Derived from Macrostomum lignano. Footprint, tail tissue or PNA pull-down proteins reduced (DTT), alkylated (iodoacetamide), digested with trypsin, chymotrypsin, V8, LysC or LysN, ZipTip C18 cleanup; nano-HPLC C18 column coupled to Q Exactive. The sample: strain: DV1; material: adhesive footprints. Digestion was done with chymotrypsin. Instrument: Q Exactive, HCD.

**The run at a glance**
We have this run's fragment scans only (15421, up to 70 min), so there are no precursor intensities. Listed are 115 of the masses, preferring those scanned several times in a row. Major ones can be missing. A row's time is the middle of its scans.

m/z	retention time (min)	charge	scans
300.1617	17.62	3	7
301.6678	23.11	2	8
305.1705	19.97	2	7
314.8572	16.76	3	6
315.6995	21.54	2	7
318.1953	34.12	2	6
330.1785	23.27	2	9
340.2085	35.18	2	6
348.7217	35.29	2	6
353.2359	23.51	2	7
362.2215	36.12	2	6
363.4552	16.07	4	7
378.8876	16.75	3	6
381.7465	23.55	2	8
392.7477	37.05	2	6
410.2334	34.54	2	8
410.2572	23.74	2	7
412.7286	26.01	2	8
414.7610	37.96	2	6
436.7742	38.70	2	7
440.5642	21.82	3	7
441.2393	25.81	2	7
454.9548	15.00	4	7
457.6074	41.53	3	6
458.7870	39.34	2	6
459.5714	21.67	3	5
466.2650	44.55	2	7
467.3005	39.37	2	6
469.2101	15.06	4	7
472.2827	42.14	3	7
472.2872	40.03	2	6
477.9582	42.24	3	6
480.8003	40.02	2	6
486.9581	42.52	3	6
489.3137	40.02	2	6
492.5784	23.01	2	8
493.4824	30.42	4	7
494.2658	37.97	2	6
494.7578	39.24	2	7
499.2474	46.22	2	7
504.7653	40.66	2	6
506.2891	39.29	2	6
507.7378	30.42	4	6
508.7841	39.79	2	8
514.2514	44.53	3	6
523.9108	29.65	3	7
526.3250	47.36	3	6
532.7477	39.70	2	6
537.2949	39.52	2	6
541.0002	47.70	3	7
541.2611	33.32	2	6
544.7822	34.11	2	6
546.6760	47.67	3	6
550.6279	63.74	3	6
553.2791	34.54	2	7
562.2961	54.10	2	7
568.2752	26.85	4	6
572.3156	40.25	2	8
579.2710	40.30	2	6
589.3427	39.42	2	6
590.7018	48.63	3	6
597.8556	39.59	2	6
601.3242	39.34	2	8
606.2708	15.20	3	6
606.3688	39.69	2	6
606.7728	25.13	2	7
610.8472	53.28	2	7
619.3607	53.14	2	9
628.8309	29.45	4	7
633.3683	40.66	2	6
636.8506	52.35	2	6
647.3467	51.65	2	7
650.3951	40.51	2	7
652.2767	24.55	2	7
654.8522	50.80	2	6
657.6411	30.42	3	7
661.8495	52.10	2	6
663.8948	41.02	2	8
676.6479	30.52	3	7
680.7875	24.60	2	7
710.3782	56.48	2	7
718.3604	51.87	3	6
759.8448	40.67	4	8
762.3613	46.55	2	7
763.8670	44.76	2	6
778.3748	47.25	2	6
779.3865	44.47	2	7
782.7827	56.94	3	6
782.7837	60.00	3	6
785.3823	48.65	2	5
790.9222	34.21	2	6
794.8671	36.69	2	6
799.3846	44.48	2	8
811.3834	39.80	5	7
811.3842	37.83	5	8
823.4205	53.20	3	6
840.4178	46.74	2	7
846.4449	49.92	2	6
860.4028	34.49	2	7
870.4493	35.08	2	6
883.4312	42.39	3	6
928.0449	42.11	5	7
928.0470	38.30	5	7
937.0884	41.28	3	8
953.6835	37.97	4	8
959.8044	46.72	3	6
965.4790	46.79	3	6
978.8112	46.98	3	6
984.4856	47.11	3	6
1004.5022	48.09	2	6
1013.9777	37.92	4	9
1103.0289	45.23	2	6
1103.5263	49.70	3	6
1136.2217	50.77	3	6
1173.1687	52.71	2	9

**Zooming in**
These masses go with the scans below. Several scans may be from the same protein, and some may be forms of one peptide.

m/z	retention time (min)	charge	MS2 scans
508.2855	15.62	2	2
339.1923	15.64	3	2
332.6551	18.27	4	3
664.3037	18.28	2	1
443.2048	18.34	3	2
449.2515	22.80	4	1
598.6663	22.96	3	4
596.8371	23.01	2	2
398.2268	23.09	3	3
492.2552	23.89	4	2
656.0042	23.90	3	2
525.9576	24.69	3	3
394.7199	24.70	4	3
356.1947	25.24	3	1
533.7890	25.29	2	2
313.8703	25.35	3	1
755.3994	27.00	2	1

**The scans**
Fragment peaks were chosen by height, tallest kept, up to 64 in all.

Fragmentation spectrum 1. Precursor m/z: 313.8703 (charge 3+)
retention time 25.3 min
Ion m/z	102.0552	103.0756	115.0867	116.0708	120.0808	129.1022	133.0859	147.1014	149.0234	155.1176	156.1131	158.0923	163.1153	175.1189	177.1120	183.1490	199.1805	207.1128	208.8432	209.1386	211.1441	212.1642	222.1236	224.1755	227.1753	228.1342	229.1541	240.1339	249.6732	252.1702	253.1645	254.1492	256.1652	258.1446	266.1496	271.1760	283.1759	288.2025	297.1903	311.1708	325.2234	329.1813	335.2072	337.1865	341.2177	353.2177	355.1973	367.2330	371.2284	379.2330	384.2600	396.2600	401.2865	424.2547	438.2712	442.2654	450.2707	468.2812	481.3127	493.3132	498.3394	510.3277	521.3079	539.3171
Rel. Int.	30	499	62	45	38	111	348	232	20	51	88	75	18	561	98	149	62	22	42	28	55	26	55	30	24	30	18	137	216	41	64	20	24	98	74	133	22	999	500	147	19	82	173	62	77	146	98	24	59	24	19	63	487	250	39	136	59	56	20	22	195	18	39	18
Best hit: EKLAPIIR (confidence 0.99)
Source protein: Vitellogenin domain-containing protein (A0A1I8JCU4)
Peak assignments:
mz,ion
175.1189,y1 +R
288.2025,y2 +I
401.2865,y3 +I
498.3394,y4 +P
249.6732,y4²⁺
258.1446,b2 +EK
371.2284,b3 +L
442.2654,b4 +A
539.3171,b5 +P
158.0923,y1-NH3
271.1760,y2-NH3
384.2600,y3-NH3
481.3127,y4-NH3
240.1339,b2-H2O
353.2177,b3-H2O
177.1120,b3-H2O²⁺
424.2547,b4-H2O
521.3079,b5-H2O
102.0552,a1
183.1490,internal PI-CO
199.1805,internal II-CO
211.1441,internal PI
227.1753,internal II

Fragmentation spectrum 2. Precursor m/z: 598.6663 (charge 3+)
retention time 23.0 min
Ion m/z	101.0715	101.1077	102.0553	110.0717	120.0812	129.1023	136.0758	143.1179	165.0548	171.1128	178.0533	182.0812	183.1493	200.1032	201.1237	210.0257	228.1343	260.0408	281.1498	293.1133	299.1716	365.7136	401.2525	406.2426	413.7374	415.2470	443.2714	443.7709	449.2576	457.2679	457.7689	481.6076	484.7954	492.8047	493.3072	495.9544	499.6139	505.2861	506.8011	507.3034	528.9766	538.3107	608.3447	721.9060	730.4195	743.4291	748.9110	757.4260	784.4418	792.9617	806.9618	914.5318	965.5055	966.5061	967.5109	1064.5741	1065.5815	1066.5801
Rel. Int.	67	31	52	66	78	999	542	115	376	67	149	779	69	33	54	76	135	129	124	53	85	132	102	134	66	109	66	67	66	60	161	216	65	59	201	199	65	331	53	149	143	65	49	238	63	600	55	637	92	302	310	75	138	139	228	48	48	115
Best hit: KRDTTKVTERVQAVY (confidence 0.90)
Source protein: Vitellogenin domain-containing protein (A0A1I8JCU4)
Peak assignments:
mz,ion
182.0812,y1 +Y
281.1498,y2 +V
965.5055,y8
1064.5741,y9 +V
730.4195,b6
365.7136,b6²⁺
415.2470,b7²⁺ +V
608.3447,b10²⁺ +TER
721.9060,b12²⁺ +VQ
757.4260,b13²⁺ +A
806.9618,b14²⁺ +V
406.2426,b7-H2O²⁺
748.9110,b13-NH3²⁺
101.1077,a1
299.1716,internal VQA
101.0715,immonium Q
102.0553,immonium E
136.0758,immonium Y
966.5061,y8 iso1
1065.5815,y9 iso1

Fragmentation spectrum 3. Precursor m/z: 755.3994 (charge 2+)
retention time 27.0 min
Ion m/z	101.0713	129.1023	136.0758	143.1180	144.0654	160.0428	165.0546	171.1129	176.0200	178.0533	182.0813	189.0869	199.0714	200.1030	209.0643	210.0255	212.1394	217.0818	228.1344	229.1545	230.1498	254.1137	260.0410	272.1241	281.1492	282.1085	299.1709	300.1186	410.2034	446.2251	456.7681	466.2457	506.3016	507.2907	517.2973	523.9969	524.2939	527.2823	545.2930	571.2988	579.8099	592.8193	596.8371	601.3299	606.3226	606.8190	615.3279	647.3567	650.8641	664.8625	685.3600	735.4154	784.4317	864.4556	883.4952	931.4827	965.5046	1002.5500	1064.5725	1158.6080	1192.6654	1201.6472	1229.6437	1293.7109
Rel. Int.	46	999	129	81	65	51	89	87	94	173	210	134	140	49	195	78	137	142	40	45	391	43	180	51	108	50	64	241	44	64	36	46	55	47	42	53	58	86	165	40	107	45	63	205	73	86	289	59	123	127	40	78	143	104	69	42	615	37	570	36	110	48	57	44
Relative to scan 2, the neutral mass is about 284.19 Da lighter. Recurring here: scan 2's y1, y2, y8 and y9. Moved by the same mass, divided by the ion's charge: scan 2's b6 to 446.2251 (b4 here), b10²⁺ to 466.2457 (b8²⁺ here), b12²⁺ to 579.8099 (b10²⁺ here), b13²⁺ to 615.3279 (b11²⁺ here), b14²⁺ to 664.8625 (b12²⁺ here).
Best hit: DTTKVTERVQAVY (confidence 0.99)
Source protein: Vitellogenin domain-containing protein (A0A1I8JCU4)
Peak assignments:
mz,ion
182.0813,y1 +Y
281.1492,y2 +V
735.4154,y6
864.4556,y7 +E
965.5046,y8 +T
1064.5725,y9 +V
1192.6654,y10 +K
596.8371,y10²⁺
1293.7109,y11 +T
647.3567,y11²⁺
217.0818,b2 +DT
446.2251,b4 +TK
545.2930,b5 +V
931.4827,b8 +TER
466.2457,b8²⁺
1158.6080,b10 +VQ
579.8099,b10²⁺
1229.6437,b11 +A
615.3279,b11²⁺
664.8625,b12²⁺ +V
199.0714,b2-H2O
300.1186,b3-H2O
527.2823,b5-H2O
571.2988,b10-NH3²⁺
606.3226,b11-H2O²⁺
606.8190,b11-NH3²⁺
189.0869,a2
517.2973,a5
1201.6472,a11
143.1180,internal AV-CO
171.1129,internal AV
200.1030,internal QA
212.1394,internal TK-H2O
228.1344,internal VQ
230.1498,internal TK
299.1709,internal VQA
101.0713,immonium Q
136.0758,immonium Y

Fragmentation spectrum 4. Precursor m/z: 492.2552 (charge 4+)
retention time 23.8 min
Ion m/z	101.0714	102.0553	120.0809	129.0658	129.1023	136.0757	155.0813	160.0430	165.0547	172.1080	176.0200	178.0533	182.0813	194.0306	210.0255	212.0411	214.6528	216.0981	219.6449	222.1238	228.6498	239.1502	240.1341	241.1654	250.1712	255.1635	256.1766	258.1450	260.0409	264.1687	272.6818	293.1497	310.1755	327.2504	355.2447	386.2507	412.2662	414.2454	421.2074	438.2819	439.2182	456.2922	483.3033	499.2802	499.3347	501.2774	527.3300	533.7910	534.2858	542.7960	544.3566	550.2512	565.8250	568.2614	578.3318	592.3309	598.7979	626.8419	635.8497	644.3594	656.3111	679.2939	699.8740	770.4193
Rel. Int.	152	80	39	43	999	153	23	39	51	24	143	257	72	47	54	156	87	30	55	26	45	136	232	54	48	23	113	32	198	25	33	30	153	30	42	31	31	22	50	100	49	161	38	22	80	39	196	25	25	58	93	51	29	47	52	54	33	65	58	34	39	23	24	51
Best hit: VRVTAQDARSVSQEEKY (confidence 0.99)
Source protein: Vitellogenin domain-containing protein (A0A1I8JCU4)
Peak assignments:
mz,ion
182.0813,y1 +Y
310.1755,y2 +K
439.2182,y3 +E
568.2614,y4 +E
598.7979,y10²⁺
656.3111,y11²⁺ +D
256.1766,b2 +VR
355.2447,b3 +V
456.2922,b4 +T
228.6498,b4²⁺
527.3300,b5 +A
264.1687,b5²⁺
770.4193,b7 +QD
499.2802,b9²⁺ +AR
542.7960,b10²⁺ +S
592.3309,b11²⁺ +V
635.8497,b12²⁺ +S
699.8740,b13²⁺ +Q
293.1497,y2-NH3
421.2074,y3-H2O
550.2512,y4-H2O
679.2939,y5-NH3
239.1502,b2-NH3
120.0809,b2-NH3²⁺
438.2819,b4-H2O
219.6449,b4-H2O²⁺
255.1635,b5-H2O²⁺
533.7910,b10-H2O²⁺
534.2858,b10-NH3²⁺
626.8419,b12-H2O²⁺
327.2504,a3
499.3347,a5
414.2454,internal ARSV
101.0714,immonium Q
102.0553,immonium E
136.0757,immonium Y

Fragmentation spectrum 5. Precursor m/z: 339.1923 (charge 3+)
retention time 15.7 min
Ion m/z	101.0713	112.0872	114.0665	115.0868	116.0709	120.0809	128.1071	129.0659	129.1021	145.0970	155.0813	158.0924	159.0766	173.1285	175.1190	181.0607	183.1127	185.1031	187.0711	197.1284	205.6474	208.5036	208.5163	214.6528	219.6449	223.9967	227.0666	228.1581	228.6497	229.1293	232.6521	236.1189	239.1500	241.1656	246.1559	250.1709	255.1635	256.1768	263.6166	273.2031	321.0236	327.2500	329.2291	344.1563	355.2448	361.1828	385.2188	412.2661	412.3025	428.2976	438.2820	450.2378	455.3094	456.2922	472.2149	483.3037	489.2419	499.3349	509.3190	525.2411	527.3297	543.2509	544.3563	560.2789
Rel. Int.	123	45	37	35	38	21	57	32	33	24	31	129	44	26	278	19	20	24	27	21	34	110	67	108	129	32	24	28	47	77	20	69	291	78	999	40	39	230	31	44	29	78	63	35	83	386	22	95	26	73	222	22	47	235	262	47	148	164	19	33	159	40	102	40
Against scan 4, the neutral mass is about 950.44 Da lighter. Shared peaks include scan 4's b2, b3, b4, b4²⁺ and b5.
Best hit: VRVTAQDAR (confidence 0.99)
Source protein: Vitellogenin domain-containing protein (A0A1I8JCU4)
Peak assignments:
mz,ion
175.1190,y1 +R
246.1559,y2 +A
361.1828,y3 +D
489.2419,y4 +Q
560.2789,y5 +A
256.1768,b2 +VR
355.2448,b3 +V
456.2922,b4 +T
228.6497,b4²⁺
527.3297,b5 +A
158.0924,y1-NH3
229.1293,y2-NH3
344.1563,y3-NH3
472.2149,y4-NH3
236.1189,y4-H2O²⁺
543.2509,y5-NH3
450.2378,y8-NH3²⁺
239.1500,b2-NH3
120.0809,b2-NH3²⁺
438.2820,b4-H2O
219.6449,b4-H2O²⁺
509.3190,b5-H2O
255.1635,b5-H2O²⁺
327.2500,a3
428.2976,a4
499.3349,a5
159.0766,internal DA-CO
187.0711,internal DA
101.0713,immonium Q
112.0872,immonium R-NH3

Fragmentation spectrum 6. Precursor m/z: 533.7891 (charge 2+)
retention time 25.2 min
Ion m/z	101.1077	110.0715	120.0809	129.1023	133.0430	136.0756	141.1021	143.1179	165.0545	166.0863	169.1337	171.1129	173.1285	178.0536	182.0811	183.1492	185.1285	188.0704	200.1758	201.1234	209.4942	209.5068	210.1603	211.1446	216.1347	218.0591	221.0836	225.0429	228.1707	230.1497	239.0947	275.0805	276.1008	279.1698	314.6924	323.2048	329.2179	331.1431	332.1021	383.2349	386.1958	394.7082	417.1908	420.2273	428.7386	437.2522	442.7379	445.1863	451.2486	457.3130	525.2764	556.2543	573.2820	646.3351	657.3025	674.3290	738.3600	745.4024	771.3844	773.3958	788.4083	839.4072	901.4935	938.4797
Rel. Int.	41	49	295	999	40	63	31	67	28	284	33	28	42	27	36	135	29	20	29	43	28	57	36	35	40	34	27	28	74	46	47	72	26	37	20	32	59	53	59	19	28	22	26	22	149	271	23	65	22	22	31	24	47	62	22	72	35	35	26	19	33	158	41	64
Best hit: KVTKNC[+57.0215]GLF (confidence 0.99)
Source protein: Vitellogenin domain-containing protein (A0A1I8JCU4)
Peak assignments:
mz,ion
166.0863,y1 +F
279.1698,y2 +L
738.3600,y6
839.4072,y7 +T
938.4797,y8 +V
228.1707,b2 +KV
329.2179,b3 +T
457.3130,b4 +K
788.4083,b7 +NC[+57.0215]G
394.7082,b7²⁺
901.4935,b8 +L
451.2486,b8²⁺
210.1603,b2-H2O
211.1446,b2-NH3
771.3844,b7-NH3
386.1958,b7-NH3²⁺
442.7379,b8-NH3²⁺
101.1077,a1
200.1758,a2
525.2764,precursor-NH3²⁺
331.1431,internal C[+57.0215]GL
332.1021,internal NC[+57.0215]G
445.1863,internal NC[+57.0215]GL
120.0809,immonium F
133.0430,immonium C(cam)

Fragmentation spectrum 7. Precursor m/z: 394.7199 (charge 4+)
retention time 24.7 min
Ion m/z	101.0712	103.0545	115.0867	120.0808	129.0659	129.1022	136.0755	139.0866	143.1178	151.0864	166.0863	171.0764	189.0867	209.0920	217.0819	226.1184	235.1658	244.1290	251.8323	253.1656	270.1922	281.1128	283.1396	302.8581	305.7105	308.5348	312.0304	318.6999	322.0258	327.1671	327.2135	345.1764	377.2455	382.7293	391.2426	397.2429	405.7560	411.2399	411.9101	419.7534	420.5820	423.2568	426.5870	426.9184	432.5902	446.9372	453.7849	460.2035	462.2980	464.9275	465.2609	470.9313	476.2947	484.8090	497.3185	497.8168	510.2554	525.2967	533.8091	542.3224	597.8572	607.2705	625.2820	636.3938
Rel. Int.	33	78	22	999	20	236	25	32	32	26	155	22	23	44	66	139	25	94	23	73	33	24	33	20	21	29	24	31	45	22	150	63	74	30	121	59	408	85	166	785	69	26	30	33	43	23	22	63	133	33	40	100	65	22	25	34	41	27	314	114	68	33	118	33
Best hit: IRQVRQGLDKTDF (confidence 0.99)
Source protein: Vitellogenin domain-containing protein (A0A1I8JCU4)
Peak assignments:
mz,ion
166.0863,y1 +F
281.1128,y2 +D
510.2554,y4 +KT
625.2820,y5 +D
270.1922,b2 +IR
497.3185,b4 +QV
327.2135,b5²⁺ +R
391.2426,b6²⁺ +Q
419.7534,b7²⁺ +G
476.2947,b8²⁺ +L
533.8091,b9²⁺ +D
597.8572,b10²⁺ +K
432.5902,b11³⁺ +T
470.9313,b12³⁺ +D
607.2705,y5-H2O
253.1656,b2-NH3
636.3938,b5-NH3
318.6999,b5-NH3²⁺
382.7293,b6-NH3²⁺
411.2399,b7-NH3²⁺
525.2967,b9-NH3²⁺
189.0867,internal TD-CO
217.0819,internal TD
244.1290,internal DK
327.1671,internal DKT-H2O
345.1764,internal DKT
460.2035,internal DKTD
101.0712,immonium Q
120.0808,immonium F

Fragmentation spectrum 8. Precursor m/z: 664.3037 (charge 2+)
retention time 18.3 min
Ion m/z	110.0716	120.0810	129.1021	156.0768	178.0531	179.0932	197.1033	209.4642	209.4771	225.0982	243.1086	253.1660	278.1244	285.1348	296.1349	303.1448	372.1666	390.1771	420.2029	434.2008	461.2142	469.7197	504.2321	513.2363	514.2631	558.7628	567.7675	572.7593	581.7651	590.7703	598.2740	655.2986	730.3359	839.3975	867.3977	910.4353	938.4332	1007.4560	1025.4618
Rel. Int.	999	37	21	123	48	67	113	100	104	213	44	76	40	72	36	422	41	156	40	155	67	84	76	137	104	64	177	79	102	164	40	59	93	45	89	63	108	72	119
Best hit: IREDSEHASHF (confidence 0.99)
Source protein: Vitellogenin domain-containing protein (A0A1I8JCU4)
Peak assignments:
mz,ion
303.1448,y2 +HF
390.1771,y3 +S
461.2142,y4 +A
598.2740,y5 +H
514.2631,b4
730.3359,b6 +SE
867.3977,b7 +H
434.2008,b7²⁺
938.4332,b8 +A
469.7197,b8²⁺
1025.4618,b9 +S
513.2363,b9²⁺
581.7651,b10²⁺ +H
285.1348,y2-H2O
372.1666,y3-H2O
253.1660,b2-NH3
1007.4560,b9-H2O
504.2321,b9-H2O²⁺
572.7593,b10-H2O²⁺
839.3975,a7
910.4353,a8
655.2986,precursor-H2O²⁺
197.1033,internal SH-CO
225.0982,internal SH
278.1244,internal HAS-H2O
296.1349,internal HAS
110.0716,immonium H
120.0810,immonium F

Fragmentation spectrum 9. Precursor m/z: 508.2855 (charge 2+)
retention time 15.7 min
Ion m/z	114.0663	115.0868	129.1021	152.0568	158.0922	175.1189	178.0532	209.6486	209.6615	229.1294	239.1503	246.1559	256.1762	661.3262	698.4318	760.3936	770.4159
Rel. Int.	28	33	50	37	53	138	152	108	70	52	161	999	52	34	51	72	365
Same neutral mass as scan 5, at another charge and at about the same time. The peaks in common include scan 5's b2, y1 and y2.
Best hit: VRVTAQDAR (confidence 0.99)
Source protein: Vitellogenin domain-containing protein (A0A1I8JCU4)
Peak assignments:
mz,ion
175.1189,y1 +R
246.1559,y2 +A
661.3262,y6
760.3936,y7 +V
256.1762,b2 +VR
770.4159,b7
158.0922,y1-NH3
229.1294,y2-NH3
239.1503,b2-NH3

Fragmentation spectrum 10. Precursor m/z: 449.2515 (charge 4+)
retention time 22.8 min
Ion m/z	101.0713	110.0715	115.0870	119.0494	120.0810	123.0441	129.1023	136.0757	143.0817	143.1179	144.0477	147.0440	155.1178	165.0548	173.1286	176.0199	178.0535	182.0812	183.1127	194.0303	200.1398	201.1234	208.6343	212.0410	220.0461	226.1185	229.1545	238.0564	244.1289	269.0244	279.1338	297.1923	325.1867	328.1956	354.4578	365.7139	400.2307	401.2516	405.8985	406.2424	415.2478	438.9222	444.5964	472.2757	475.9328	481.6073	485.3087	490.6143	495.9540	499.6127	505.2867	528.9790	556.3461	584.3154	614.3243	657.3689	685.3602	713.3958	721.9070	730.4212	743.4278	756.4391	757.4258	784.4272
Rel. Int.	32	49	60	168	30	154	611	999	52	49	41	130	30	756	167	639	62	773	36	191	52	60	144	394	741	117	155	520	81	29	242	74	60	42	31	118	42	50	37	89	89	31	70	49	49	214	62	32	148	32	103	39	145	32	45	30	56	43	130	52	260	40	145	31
Same neutral mass as scan 2, at another charge and at about the same time. The peaks in common include scan 2's b6, b6²⁺, b7²⁺, b12²⁺, b13²⁺ and y1.
Best hit: KRDTTKVTERVQAVY (confidence 0.98)
Source protein: Vitellogenin domain-containing protein (A0A1I8JCU4)
Peak assignments:
mz,ion
182.0812,y1 +Y
400.2307,b3 +KRD
730.4212,b6 +TTK
365.7139,b6²⁺
415.2478,b7²⁺ +V
405.8985,b10³⁺ +TER
438.9222,b11³⁺ +V
721.9070,b12²⁺ +Q
481.6073,b12³⁺
757.4258,b13²⁺ +A
505.2867,b13³⁺
584.3154,b5-H2O
713.3958,b6-NH3
406.2424,b7-H2O²⁺
101.0713,immonium Q
136.0757,immonium Y

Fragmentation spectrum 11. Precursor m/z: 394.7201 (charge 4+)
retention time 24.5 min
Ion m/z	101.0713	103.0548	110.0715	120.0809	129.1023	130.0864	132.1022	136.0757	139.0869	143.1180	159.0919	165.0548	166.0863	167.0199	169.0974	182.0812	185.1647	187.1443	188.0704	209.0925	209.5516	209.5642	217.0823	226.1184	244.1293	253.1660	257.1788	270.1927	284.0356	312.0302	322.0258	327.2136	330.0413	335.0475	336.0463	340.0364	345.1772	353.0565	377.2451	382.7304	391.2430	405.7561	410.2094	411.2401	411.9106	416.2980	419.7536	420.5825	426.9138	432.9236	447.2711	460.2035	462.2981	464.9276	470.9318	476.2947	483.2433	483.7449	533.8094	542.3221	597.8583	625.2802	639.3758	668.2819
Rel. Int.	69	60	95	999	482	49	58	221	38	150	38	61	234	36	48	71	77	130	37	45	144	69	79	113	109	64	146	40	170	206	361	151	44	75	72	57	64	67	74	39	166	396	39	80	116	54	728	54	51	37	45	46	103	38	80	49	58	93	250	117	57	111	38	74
Same precursor as scan 7 and at about the same time. Shared peaks include scan 7's b6²⁺, b7²⁺, b8²⁺, b9²⁺, b10²⁺, b12³⁺, y1 and y5.
Best hit: IRQVRQGLDKTDF (confidence 0.99)
Source protein: Vitellogenin domain-containing protein (A0A1I8JCU4)
Peak assignments:
mz,ion
166.0863,y1 +F
625.2802,y5
270.1927,b2 +IR
327.2136,b5²⁺ +QVR
391.2430,b6²⁺ +Q
419.7536,b7²⁺ +G
476.2947,b8²⁺ +L
533.8094,b9²⁺ +D
597.8583,b10²⁺ +K
470.9318,b12³⁺ +TD
253.1660,b2-NH3
382.7304,b6-NH3²⁺
411.2401,b7-NH3²⁺
639.3758,b11-H2O²⁺
345.1772,internal DKT
460.2035,internal DKTD
101.0713,immonium Q
120.0809,immonium F

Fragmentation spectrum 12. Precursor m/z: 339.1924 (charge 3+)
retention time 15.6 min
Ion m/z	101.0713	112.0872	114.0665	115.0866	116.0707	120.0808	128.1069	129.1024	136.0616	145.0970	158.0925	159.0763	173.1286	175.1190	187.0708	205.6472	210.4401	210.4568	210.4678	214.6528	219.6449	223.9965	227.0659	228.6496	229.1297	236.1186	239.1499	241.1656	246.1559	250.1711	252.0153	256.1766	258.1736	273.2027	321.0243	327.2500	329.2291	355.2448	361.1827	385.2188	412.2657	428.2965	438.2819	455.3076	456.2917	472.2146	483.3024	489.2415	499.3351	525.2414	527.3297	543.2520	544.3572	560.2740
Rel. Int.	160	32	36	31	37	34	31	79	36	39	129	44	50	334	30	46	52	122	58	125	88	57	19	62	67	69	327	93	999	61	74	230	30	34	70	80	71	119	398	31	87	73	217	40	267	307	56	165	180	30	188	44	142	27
Same precursor as scan 5 and at about the same time. Recurring here: scan 5's b4, b4²⁺, b5, y1, y2, y3, y4 and y5.
Best hit: VRVTAQDAR (confidence 0.99)
Source protein: Vitellogenin domain-containing protein (A0A1I8JCU4)
Peak assignments:
mz,ion
175.1190,y1 +R
246.1559,y2 +A
361.1827,y3 +D
489.2415,y4 +Q
560.2740,y5 +A
256.1766,b2 +VR
355.2448,b3 +V
456.2917,b4 +T
228.6496,b4²⁺
527.3297,b5 +A
158.0925,y1-NH3
229.1297,y2-NH3
472.2146,y4-NH3
236.1186,y4-H2O²⁺
543.2520,y5-NH3
239.1499,b2-NH3
120.0808,b2-NH3²⁺
438.2819,b4-H2O
219.6449,b4-H2O²⁺
327.2500,a3
428.2965,a4
499.3351,a5
159.0763,internal DA-CO
187.0708,internal DA
101.0713,immonium Q
112.0872,immonium R-NH3

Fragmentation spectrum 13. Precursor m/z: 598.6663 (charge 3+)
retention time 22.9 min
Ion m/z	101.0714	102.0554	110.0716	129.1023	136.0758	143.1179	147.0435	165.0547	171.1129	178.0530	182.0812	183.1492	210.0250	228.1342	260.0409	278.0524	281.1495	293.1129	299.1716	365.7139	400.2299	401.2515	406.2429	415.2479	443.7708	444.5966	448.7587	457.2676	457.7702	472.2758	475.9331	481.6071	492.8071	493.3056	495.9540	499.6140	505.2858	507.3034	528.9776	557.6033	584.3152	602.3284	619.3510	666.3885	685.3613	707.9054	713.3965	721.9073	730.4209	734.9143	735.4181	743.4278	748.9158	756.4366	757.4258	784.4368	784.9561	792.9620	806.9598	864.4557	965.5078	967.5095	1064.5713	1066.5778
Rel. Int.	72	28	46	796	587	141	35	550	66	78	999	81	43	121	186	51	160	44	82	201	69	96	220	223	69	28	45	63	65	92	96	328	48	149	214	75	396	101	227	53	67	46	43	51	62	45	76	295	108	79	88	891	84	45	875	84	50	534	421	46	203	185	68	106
Same precursor as scan 2 and at about the same time. The peaks in common include that scan's b7²⁺, b12²⁺, b13²⁺, b14²⁺, y1, y2, y8 and y9.
Best hit: KRDTTKVTERVQAVY (confidence 0.99)
Source protein: Vitellogenin domain-containing protein (A0A1I8JCU4)
Peak assignments:
mz,ion
182.0812,y1 +Y
281.1495,y2 +V
735.4181,y6
864.4557,y7 +E
965.5078,y8 +T
1064.5713,y9 +V
400.2299,b3 +KRD
602.3284,b5 +TT
730.4209,b6 +K
365.7139,b6²⁺
415.2479,b7²⁺ +V
721.9073,b12²⁺
757.4258,b13²⁺ +A
806.9598,b14²⁺ +V
584.3152,b5-H2O
713.3965,b6-NH3
406.2429,b7-H2O²⁺
748.9158,b13-NH3²⁺
143.1179,internal AV-CO
171.1129,internal AV
228.1342,internal VQ
299.1716,internal VQA
101.0714,immonium Q
102.0554,immonium E
136.0758,immonium Y

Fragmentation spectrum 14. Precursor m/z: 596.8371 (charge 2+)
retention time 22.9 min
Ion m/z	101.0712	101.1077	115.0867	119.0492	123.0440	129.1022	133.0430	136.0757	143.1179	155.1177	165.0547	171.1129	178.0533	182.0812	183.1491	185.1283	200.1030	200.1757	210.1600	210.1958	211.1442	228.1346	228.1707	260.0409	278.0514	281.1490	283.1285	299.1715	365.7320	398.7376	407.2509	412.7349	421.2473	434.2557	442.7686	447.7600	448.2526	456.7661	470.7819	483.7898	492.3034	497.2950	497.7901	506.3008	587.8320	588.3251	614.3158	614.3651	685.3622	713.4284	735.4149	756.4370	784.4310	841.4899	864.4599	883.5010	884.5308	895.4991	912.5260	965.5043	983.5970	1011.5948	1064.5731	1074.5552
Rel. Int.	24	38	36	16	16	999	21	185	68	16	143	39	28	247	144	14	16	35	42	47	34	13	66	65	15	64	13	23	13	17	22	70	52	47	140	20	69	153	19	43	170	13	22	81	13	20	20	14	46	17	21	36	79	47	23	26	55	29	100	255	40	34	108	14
Relative to scan 3, this peptide measures about 317.12 Da lighter. Shared peaks include scan 3's y1, y2, y6, y7, y8 and y9. Shifted by that mass, divided by the ion's charge: scan 3's b5 to 228.1707 (b2 here), b8 to 614.3651 (b5 here), b10 to 841.4899 (b7 here), b10²⁺ to 421.2473 (b7²⁺ here), b11 to 912.5260 (b8 here).
Best hit: KVTERVQAVY (confidence 0.99)
Source protein: Vitellogenin domain-containing protein (A0A1I8JCU4)
Peak assignments:
mz,ion
182.0812,y1 +Y
281.1490,y2 +V
735.4149,y6
864.4599,y7 +E
965.5043,y8 +T
1064.5731,y9 +V
228.1707,b2 +KV
614.3651,b5 +TER
713.4284,b6 +V
841.4899,b7 +Q
421.2473,b7²⁺
912.5260,b8 +A
456.7661,b8²⁺
1011.5948,b9 +V
506.3008,b9²⁺
210.1600,b2-H2O
211.1442,b2-NH3
299.1715,b5-NH3²⁺
412.7349,b7-NH3²⁺
895.4991,b8-NH3
447.7600,b8-H2O²⁺
448.2526,b8-NH3²⁺
497.2950,b9-H2O²⁺
497.7901,b9-NH3²⁺
101.1077,a1
200.1757,a2
884.5308,a8
983.5970,a9
587.8320,precursor-H2O²⁺
588.3251,precursor-NH3²⁺
143.1179,internal AV-CO
171.1129,internal AV
200.1030,internal QA
228.1346,internal VQ
101.0712,immonium Q
136.0757,immonium Y

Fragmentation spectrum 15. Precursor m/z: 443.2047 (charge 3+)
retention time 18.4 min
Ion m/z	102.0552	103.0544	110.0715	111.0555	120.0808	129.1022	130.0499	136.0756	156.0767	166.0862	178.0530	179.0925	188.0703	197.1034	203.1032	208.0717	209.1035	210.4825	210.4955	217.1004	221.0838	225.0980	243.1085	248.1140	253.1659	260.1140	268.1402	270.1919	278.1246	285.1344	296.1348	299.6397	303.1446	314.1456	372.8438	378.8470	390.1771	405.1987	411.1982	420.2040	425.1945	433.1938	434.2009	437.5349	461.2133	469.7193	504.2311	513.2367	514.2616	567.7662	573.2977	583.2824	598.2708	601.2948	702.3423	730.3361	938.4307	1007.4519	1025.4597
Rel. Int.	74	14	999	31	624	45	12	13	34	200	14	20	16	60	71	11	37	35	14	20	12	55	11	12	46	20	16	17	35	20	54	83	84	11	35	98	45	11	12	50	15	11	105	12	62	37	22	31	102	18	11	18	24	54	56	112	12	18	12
Same neutral mass as scan 8, in a different charge state and at about the same time. Shared peaks include scan 8's b8, b8²⁺, b9, b9²⁺, y2, y3, y4 and y5.
Best hit: IREDSEHASHF (confidence 0.99)
Source protein: Vitellogenin domain-containing protein (A0A1I8JCU4)
Peak assignments:
mz,ion
166.0862,y1 +F
303.1446,y2 +H
390.1771,y3 +S
461.2133,y4 +A
598.2708,y5 +H
299.6397,y5²⁺
270.1919,b2 +IR
514.2616,b4 +ED
601.2948,b5 +S
730.3361,b6 +E
434.2009,b7²⁺ +H
938.4307,b8 +A
469.7193,b8²⁺
1025.4597,b9 +S
513.2367,b9²⁺
285.1344,y2-H2O
253.1659,b2-NH3
583.2824,b5-H2O
425.1945,b7-H2O²⁺
1007.4519,b9-H2O
504.2311,b9-H2O²⁺
573.2977,a5
702.3423,a6
197.1034,internal SH-CO
209.1035,internal HA
225.0980,internal SH
278.1246,internal HAS-H2O
296.1348,internal HAS
433.1938,internal HASH
102.0552,immonium E
110.0715,immonium H
120.0808,immonium F

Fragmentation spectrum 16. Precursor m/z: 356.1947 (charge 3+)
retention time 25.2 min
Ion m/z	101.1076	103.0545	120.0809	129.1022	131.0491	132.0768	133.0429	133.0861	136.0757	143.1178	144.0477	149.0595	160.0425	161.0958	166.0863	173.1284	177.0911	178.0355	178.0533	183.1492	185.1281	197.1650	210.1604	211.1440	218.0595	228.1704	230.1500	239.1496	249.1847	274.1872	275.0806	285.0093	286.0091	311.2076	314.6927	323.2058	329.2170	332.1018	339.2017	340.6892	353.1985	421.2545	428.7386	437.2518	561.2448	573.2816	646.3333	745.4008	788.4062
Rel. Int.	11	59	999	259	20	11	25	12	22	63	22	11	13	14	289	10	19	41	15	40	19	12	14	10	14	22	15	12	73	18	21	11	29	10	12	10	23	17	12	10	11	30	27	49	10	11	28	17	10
The same neutral mass as scan 6, at another charge and at about the same time. Shared peaks include scan 6's b2, b3, b7 and y1.
Best hit: KVTKNC[+57.0215]GLF (confidence 0.95)
Source protein: Vitellogenin domain-containing protein (A0A1I8JCU4)
Peak assignments:
mz,ion
166.0863,y1 +F
228.1704,b2 +KV
329.2170,b3 +T
788.4062,b7
210.1604,b2-H2O
211.1440,b2-NH3
311.2076,b3-H2O
101.1076,a1
218.0595,internal C[+57.0215]G
230.1500,internal TK
275.0806,internal NC[+57.0215]
332.1018,internal NC[+57.0215]G
120.0809,immonium F
133.0429,immonium C(cam)

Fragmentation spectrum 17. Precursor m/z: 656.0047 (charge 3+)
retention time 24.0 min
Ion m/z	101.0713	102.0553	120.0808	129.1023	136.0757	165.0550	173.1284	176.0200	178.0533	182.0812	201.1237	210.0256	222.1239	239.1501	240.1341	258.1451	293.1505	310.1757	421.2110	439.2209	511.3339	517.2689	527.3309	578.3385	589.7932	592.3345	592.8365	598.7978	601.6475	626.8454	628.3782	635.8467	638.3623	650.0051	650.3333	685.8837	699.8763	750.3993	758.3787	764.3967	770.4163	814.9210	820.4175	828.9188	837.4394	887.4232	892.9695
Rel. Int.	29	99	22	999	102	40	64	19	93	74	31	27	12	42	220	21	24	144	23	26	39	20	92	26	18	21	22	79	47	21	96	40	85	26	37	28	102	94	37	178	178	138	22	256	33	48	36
The same neutral mass as scan 4, at another charge and at about the same time. Shared peaks include scan 4's b7, b11²⁺, b12²⁺, b13²⁺, y1, y2, y3 and y10²⁺.
Best hit: VRVTAQDARSVSQEEKY (confidence 0.99)
Source protein: Vitellogenin domain-containing protein (A0A1I8JCU4)
Peak assignments:
mz,ion
182.0812,y1 +Y
310.1757,y2 +K
439.2209,y3 +E
598.7978,y10²⁺
527.3309,b5
770.4163,b7 +QD
592.3345,b11²⁺
635.8467,b12²⁺ +S
699.8763,b13²⁺ +Q
764.3967,b14²⁺ +E
828.9188,b15²⁺ +E
892.9695,b16²⁺ +K
293.1505,y2-NH3
421.2110,y3-H2O
589.7932,y10-H2O²⁺
239.1501,b2-NH3
120.0808,b2-NH3²⁺
638.3623,b6-NH3
626.8454,b12-H2O²⁺
650.0051,precursor-H2O³⁺
650.3333,precursor-NH3³⁺
173.1284,internal VT-CO
201.1237,internal VT
240.1341,internal EK-H2O
258.1451,internal EK
101.0713,immonium Q
102.0553,immonium E
136.0757,immonium Y
592.8365,b11²⁺ iso1

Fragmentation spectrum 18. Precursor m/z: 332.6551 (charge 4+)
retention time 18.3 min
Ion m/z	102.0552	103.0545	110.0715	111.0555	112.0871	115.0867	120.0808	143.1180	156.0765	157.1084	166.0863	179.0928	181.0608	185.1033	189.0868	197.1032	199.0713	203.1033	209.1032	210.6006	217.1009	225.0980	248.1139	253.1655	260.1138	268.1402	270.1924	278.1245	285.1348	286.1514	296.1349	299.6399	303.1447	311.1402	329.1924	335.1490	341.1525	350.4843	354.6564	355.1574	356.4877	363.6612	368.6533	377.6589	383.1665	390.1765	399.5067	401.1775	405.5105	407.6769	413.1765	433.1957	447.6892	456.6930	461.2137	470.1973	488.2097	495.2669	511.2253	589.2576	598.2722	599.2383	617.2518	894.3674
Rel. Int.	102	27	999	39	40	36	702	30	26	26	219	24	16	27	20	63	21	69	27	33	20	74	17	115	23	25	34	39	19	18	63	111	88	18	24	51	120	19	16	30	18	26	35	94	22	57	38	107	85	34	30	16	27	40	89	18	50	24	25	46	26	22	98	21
The same neutral mass as scan 15, in a different charge state and at about the same time. Shared peaks include that scan's b2, y1, y2, y3, y4, y5 and y5²⁺.
Best hit: IREDSEHASHF (confidence 0.99)
Source protein: Vitellogenin domain-containing protein (A0A1I8JCU4)
Peak assignments:
mz,ion
166.0863,y1 +F
303.1447,y2 +H
390.1765,y3 +S
461.2137,y4 +A
598.2722,y5 +H
299.6399,y5²⁺
407.6769,y7²⁺ +SE
405.5105,y10³⁺ +RED
270.1924,b2 +IR
285.1348,y2-H2O
355.1574,y6-H2O²⁺
253.1655,b2-NH3
197.1032,internal SH-CO
209.1032,internal HA
225.0980,internal SH
268.1402,internal RE-H2O
278.1245,internal HAS-H2O
286.1514,internal RE
296.1349,internal HAS
383.1665,internal RED-H2O
401.1775,internal RED
433.1957,internal HASH
488.2097,internal REDS
102.0552,immonium E
110.0715,immonium H
112.0871,immonium R-NH3
120.0808,immonium F

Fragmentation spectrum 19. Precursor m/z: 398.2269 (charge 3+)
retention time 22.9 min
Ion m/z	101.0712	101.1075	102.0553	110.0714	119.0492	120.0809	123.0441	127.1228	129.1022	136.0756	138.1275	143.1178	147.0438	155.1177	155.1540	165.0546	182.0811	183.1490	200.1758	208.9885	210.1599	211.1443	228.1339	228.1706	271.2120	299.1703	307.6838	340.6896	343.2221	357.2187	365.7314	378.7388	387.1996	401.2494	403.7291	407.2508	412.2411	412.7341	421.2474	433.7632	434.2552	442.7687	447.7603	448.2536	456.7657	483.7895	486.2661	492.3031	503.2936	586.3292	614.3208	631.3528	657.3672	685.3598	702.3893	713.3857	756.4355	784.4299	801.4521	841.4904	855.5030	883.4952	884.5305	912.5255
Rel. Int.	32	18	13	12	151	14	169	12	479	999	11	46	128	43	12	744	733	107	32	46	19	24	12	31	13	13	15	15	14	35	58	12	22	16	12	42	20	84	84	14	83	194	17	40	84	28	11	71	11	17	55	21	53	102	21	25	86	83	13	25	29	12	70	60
The same neutral mass as scan 14, at another charge and at about the same time. Recurring here: scan 14's b2, b7, b7²⁺, b8, b8²⁺ and y1.
Best hit: KVTERVQAVY (confidence 0.99)
Source protein: Vitellogenin domain-containing protein (A0A1I8JCU4)
Peak assignments:
mz,ion
182.0811,y1 +Y
228.1706,b2 +KV
307.6838,b5²⁺ +TER
357.2187,b6²⁺ +V
841.4904,b7 +Q
421.2474,b7²⁺
912.5255,b8 +A
456.7657,b8²⁺
210.1599,b2-H2O
211.1443,b2-NH3
299.1703,b5-NH3²⁺
412.2411,b7-H2O²⁺
412.7341,b7-NH3²⁺
447.7603,b8-H2O²⁺
448.2536,b8-NH3²⁺
101.1075,a1
200.1758,a2
884.5305,a8
228.1339,internal VQ
387.1996,internal TER
486.2661,internal VTER
101.0712,immonium Q
102.0553,immonium E
136.0756,immonium Y

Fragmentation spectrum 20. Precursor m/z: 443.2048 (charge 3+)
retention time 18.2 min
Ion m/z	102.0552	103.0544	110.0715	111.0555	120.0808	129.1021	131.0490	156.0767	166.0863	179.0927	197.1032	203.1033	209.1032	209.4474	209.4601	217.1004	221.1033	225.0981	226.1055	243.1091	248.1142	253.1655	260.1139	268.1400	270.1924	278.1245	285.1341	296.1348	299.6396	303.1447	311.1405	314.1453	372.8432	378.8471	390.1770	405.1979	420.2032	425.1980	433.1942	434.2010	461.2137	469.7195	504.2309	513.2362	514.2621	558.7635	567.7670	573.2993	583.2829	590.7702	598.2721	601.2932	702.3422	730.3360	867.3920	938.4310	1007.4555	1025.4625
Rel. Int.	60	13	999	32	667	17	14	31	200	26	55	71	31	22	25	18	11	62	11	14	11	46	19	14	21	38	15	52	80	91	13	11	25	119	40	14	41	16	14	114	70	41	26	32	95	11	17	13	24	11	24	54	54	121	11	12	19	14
Same neutral mass as scan 8, in a different charge state and at about the same time. Shared peaks include that scan's b8, b8²⁺, b9, b9²⁺, y2, y3, y4 and y5.
Best hit: IREDSEHASHF (confidence 0.99)
Source protein: Vitellogenin domain-containing protein (A0A1I8JCU4)
Peak assignments:
mz,ion
166.0863,y1 +F
303.1447,y2 +H
390.1770,y3 +S
461.2137,y4 +A
598.2721,y5 +H
299.6396,y5²⁺
270.1924,b2 +IR
514.2621,b4 +ED
601.2932,b5 +S
730.3360,b6 +E
867.3920,b7 +H
434.2010,b7²⁺
938.4310,b8 +A
469.7195,b8²⁺
1025.4625,b9 +S
513.2362,b9²⁺
285.1341,y2-H2O
253.1655,b2-NH3
583.2829,b5-H2O
425.1980,b7-H2O²⁺
1007.4555,b9-H2O
504.2309,b9-H2O²⁺
573.2993,a5
702.3422,a6
197.1032,internal SH-CO
209.1032,internal HA
225.0981,internal SH
278.1245,internal HAS-H2O
296.1348,internal HAS
433.1942,internal HASH
102.0552,immonium E
110.0715,immonium H
120.0808,immonium F

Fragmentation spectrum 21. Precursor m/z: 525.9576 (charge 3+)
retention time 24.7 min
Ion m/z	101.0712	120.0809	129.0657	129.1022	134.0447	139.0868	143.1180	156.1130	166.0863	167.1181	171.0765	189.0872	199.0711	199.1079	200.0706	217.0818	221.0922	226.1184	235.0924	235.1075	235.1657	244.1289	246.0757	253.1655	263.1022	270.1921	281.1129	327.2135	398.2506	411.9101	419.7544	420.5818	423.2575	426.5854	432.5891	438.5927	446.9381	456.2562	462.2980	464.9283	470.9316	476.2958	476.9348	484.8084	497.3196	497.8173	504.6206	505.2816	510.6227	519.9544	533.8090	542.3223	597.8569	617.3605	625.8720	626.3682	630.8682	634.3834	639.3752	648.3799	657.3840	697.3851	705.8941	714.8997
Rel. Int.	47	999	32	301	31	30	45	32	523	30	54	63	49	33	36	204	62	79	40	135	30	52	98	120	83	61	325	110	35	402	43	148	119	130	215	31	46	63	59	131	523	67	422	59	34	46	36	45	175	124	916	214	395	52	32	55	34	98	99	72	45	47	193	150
The same neutral mass as scan 11, at another charge and at about the same time. Shared peaks include scan 11's b2, b5²⁺, b7²⁺, b8²⁺, b9²⁺, b10²⁺ and y1.
Best hit: IRQVRQGLDKTDF (confidence 0.99)
Source protein: Vitellogenin domain-containing protein (A0A1I8JCU4)
Peak assignments:
mz,ion
166.0863,y1 +F
281.1129,y2 +D
270.1921,b2 +IR
398.2506,b3 +Q
497.3196,b4 +V
327.2135,b5²⁺ +R
419.7544,b7²⁺ +QG
476.2958,b8²⁺ +L
533.8090,b9²⁺ +D
597.8569,b10²⁺ +K
648.3799,b11²⁺ +T
705.8941,b12²⁺ +D
263.1022,y2-H2O
253.1655,b2-NH3
639.3752,b11-H2O²⁺
697.3851,b12-NH3²⁺
519.9544,precursor-H2O³⁺
189.0872,internal TD-CO
199.0711,internal TD-H2O
217.0818,internal TD
244.1289,internal DK
101.0712,immonium Q
120.0809,immonium F

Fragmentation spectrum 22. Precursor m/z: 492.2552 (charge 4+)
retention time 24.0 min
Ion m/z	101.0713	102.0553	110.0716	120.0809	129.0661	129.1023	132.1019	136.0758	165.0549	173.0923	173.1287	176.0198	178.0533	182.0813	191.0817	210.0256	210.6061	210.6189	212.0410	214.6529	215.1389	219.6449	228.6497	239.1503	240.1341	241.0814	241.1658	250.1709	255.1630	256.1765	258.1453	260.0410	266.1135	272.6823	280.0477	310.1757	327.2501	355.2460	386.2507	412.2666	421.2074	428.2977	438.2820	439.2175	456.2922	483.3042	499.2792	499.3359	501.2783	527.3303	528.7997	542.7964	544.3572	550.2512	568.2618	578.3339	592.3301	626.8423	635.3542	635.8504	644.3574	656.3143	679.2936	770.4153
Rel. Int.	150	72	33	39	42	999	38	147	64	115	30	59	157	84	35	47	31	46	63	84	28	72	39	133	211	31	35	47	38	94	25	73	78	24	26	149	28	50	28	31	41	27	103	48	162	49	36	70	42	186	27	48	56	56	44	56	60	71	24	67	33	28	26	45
The same precursor as scan 4 and at about the same time. Recurring here: scan 4's b10²⁺, b11²⁺, b12²⁺, y1, y2, y3, y4 and y11²⁺.
Best hit: VRVTAQDARSVSQEEKY (confidence 0.99)
Source protein: Vitellogenin domain-containing protein (A0A1I8JCU4)
Peak assignments:
mz,ion
182.0813,y1 +Y
310.1757,y2 +K
439.2175,y3 +E
568.2618,y4 +E
656.3143,y11²⁺
256.1765,b2 +VR
355.2460,b3 +V
456.2922,b4 +T
228.6497,b4²⁺
527.3303,b5 +A
770.4153,b7 +QD
499.2792,b9²⁺ +AR
542.7964,b10²⁺ +S
592.3301,b11²⁺ +V
635.8504,b12²⁺ +S
421.2074,y3-H2O
550.2512,y4-H2O
679.2936,y5-NH3
239.1503,b2-NH3
120.0809,b2-NH3²⁺
438.2820,b4-H2O
219.6449,b4-H2O²⁺
255.1630,b5-H2O²⁺
626.8423,b12-H2O²⁺
327.2501,a3
428.2977,a4
499.3359,a5
101.0713,immonium Q
102.0553,immonium E
136.0758,immonium Y

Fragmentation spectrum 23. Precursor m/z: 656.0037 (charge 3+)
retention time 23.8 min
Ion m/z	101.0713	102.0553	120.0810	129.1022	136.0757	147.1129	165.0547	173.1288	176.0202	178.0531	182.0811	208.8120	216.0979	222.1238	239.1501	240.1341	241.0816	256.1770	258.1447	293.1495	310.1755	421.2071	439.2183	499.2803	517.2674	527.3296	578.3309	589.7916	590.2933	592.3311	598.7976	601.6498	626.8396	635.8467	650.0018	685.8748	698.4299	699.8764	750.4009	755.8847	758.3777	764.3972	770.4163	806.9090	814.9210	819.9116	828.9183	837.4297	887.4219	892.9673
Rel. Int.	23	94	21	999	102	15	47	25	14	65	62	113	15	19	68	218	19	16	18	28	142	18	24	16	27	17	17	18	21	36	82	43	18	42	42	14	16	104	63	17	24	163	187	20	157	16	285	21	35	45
The same neutral mass as scan 4, at another charge and at about the same time. Recurring here: scan 4's b9²⁺, b11²⁺, b12²⁺, b13²⁺, y1, y2, y3 and y10²⁺.
Best hit: VRVTAQDARSVSQEEKY (confidence 0.99)
Source protein: Vitellogenin domain-containing protein (A0A1I8JCU4)
Peak assignments:
mz,ion
182.0811,y1 +Y
310.1755,y2 +K
439.2183,y3 +E
598.7976,y10²⁺
256.1770,b2 +VR
527.3296,b5 +VTA
770.4163,b7 +QD
499.2803,b9²⁺ +AR
592.3311,b11²⁺ +SV
635.8467,b12²⁺ +S
699.8764,b13²⁺ +Q
764.3972,b14²⁺ +E
828.9183,b15²⁺ +E
892.9673,b16²⁺ +K
293.1495,y2-NH3
421.2071,y3-H2O
589.7916,y10-H2O²⁺
239.1501,b2-NH3
120.0810,b2-NH3²⁺
626.8396,b12-H2O²⁺
755.8847,b14-NH3²⁺
819.9116,b15-H2O²⁺
650.0018,precursor-H2O³⁺
216.0979,internal SQ
240.1341,internal EK-H2O
258.1447,internal EK
101.0713,immonium Q
102.0553,immonium E
136.0757,immonium Y
590.2933,y10-H2O²⁺ iso1

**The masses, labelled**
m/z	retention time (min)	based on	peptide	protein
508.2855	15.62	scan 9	VRVTAQDAR	Vitellogenin domain-containing protein (A0A1I8JCU4)
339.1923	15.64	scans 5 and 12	VRVTAQDAR	Vitellogenin domain-containing protein (A0A1I8JCU4)
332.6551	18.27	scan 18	IREDSEHASHF	Vitellogenin domain-containing protein (A0A1I8JCU4)
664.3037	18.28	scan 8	IREDSEHASHF	Vitellogenin domain-containing protein (A0A1I8JCU4)
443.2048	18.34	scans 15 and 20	IREDSEHASHF	Vitellogenin domain-containing protein (A0A1I8JCU4)
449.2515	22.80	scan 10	KRDTTKVTERVQAVY	Vitellogenin domain-containing protein (A0A1I8JCU4)
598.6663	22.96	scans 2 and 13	KRDTTKVTERVQAVY	Vitellogenin domain-containing protein (A0A1I8JCU4)
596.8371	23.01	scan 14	KVTERVQAVY	Vitellogenin domain-containing protein (A0A1I8JCU4)
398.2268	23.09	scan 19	KVTERVQAVY	Vitellogenin domain-containing protein (A0A1I8JCU4)
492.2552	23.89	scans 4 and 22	VRVTAQDARSVSQEEKY	Vitellogenin domain-containing protein (A0A1I8JCU4)
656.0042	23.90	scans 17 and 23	VRVTAQDARSVSQEEKY	Vitellogenin domain-containing protein (A0A1I8JCU4)
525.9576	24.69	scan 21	IRQVRQGLDKTDF	Vitellogenin domain-containing protein (A0A1I8JCU4)
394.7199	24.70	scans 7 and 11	IRQVRQGLDKTDF	Vitellogenin domain-containing protein (A0A1I8JCU4)
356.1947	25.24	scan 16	KVTKNC[+57.0215]GLF	Vitellogenin domain-containing protein (A0A1I8JCU4)
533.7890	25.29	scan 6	KVTKNC[+57.0215]GLF	Vitellogenin domain-containing protein (A0A1I8JCU4)
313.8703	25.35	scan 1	EKLAPIIR	Vitellogenin domain-containing protein (A0A1I8JCU4)
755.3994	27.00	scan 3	DTTKVTERVQAVY	Vitellogenin domain-containing protein (A0A1I8JCU4)

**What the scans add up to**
- Scans 1, 2, 3, 4, 5, 6, 7, 8, 9, 10, 11, 12, 13, 14, 15, 16, 17, 18, 19, 20, 21, 22 and 23: 9 peptides of Vitellogenin domain-containing protein (A0A1I8JCU4). These scans cover residues 556-568, 575-583, 587-609 and 621-648 of its 2081 residues.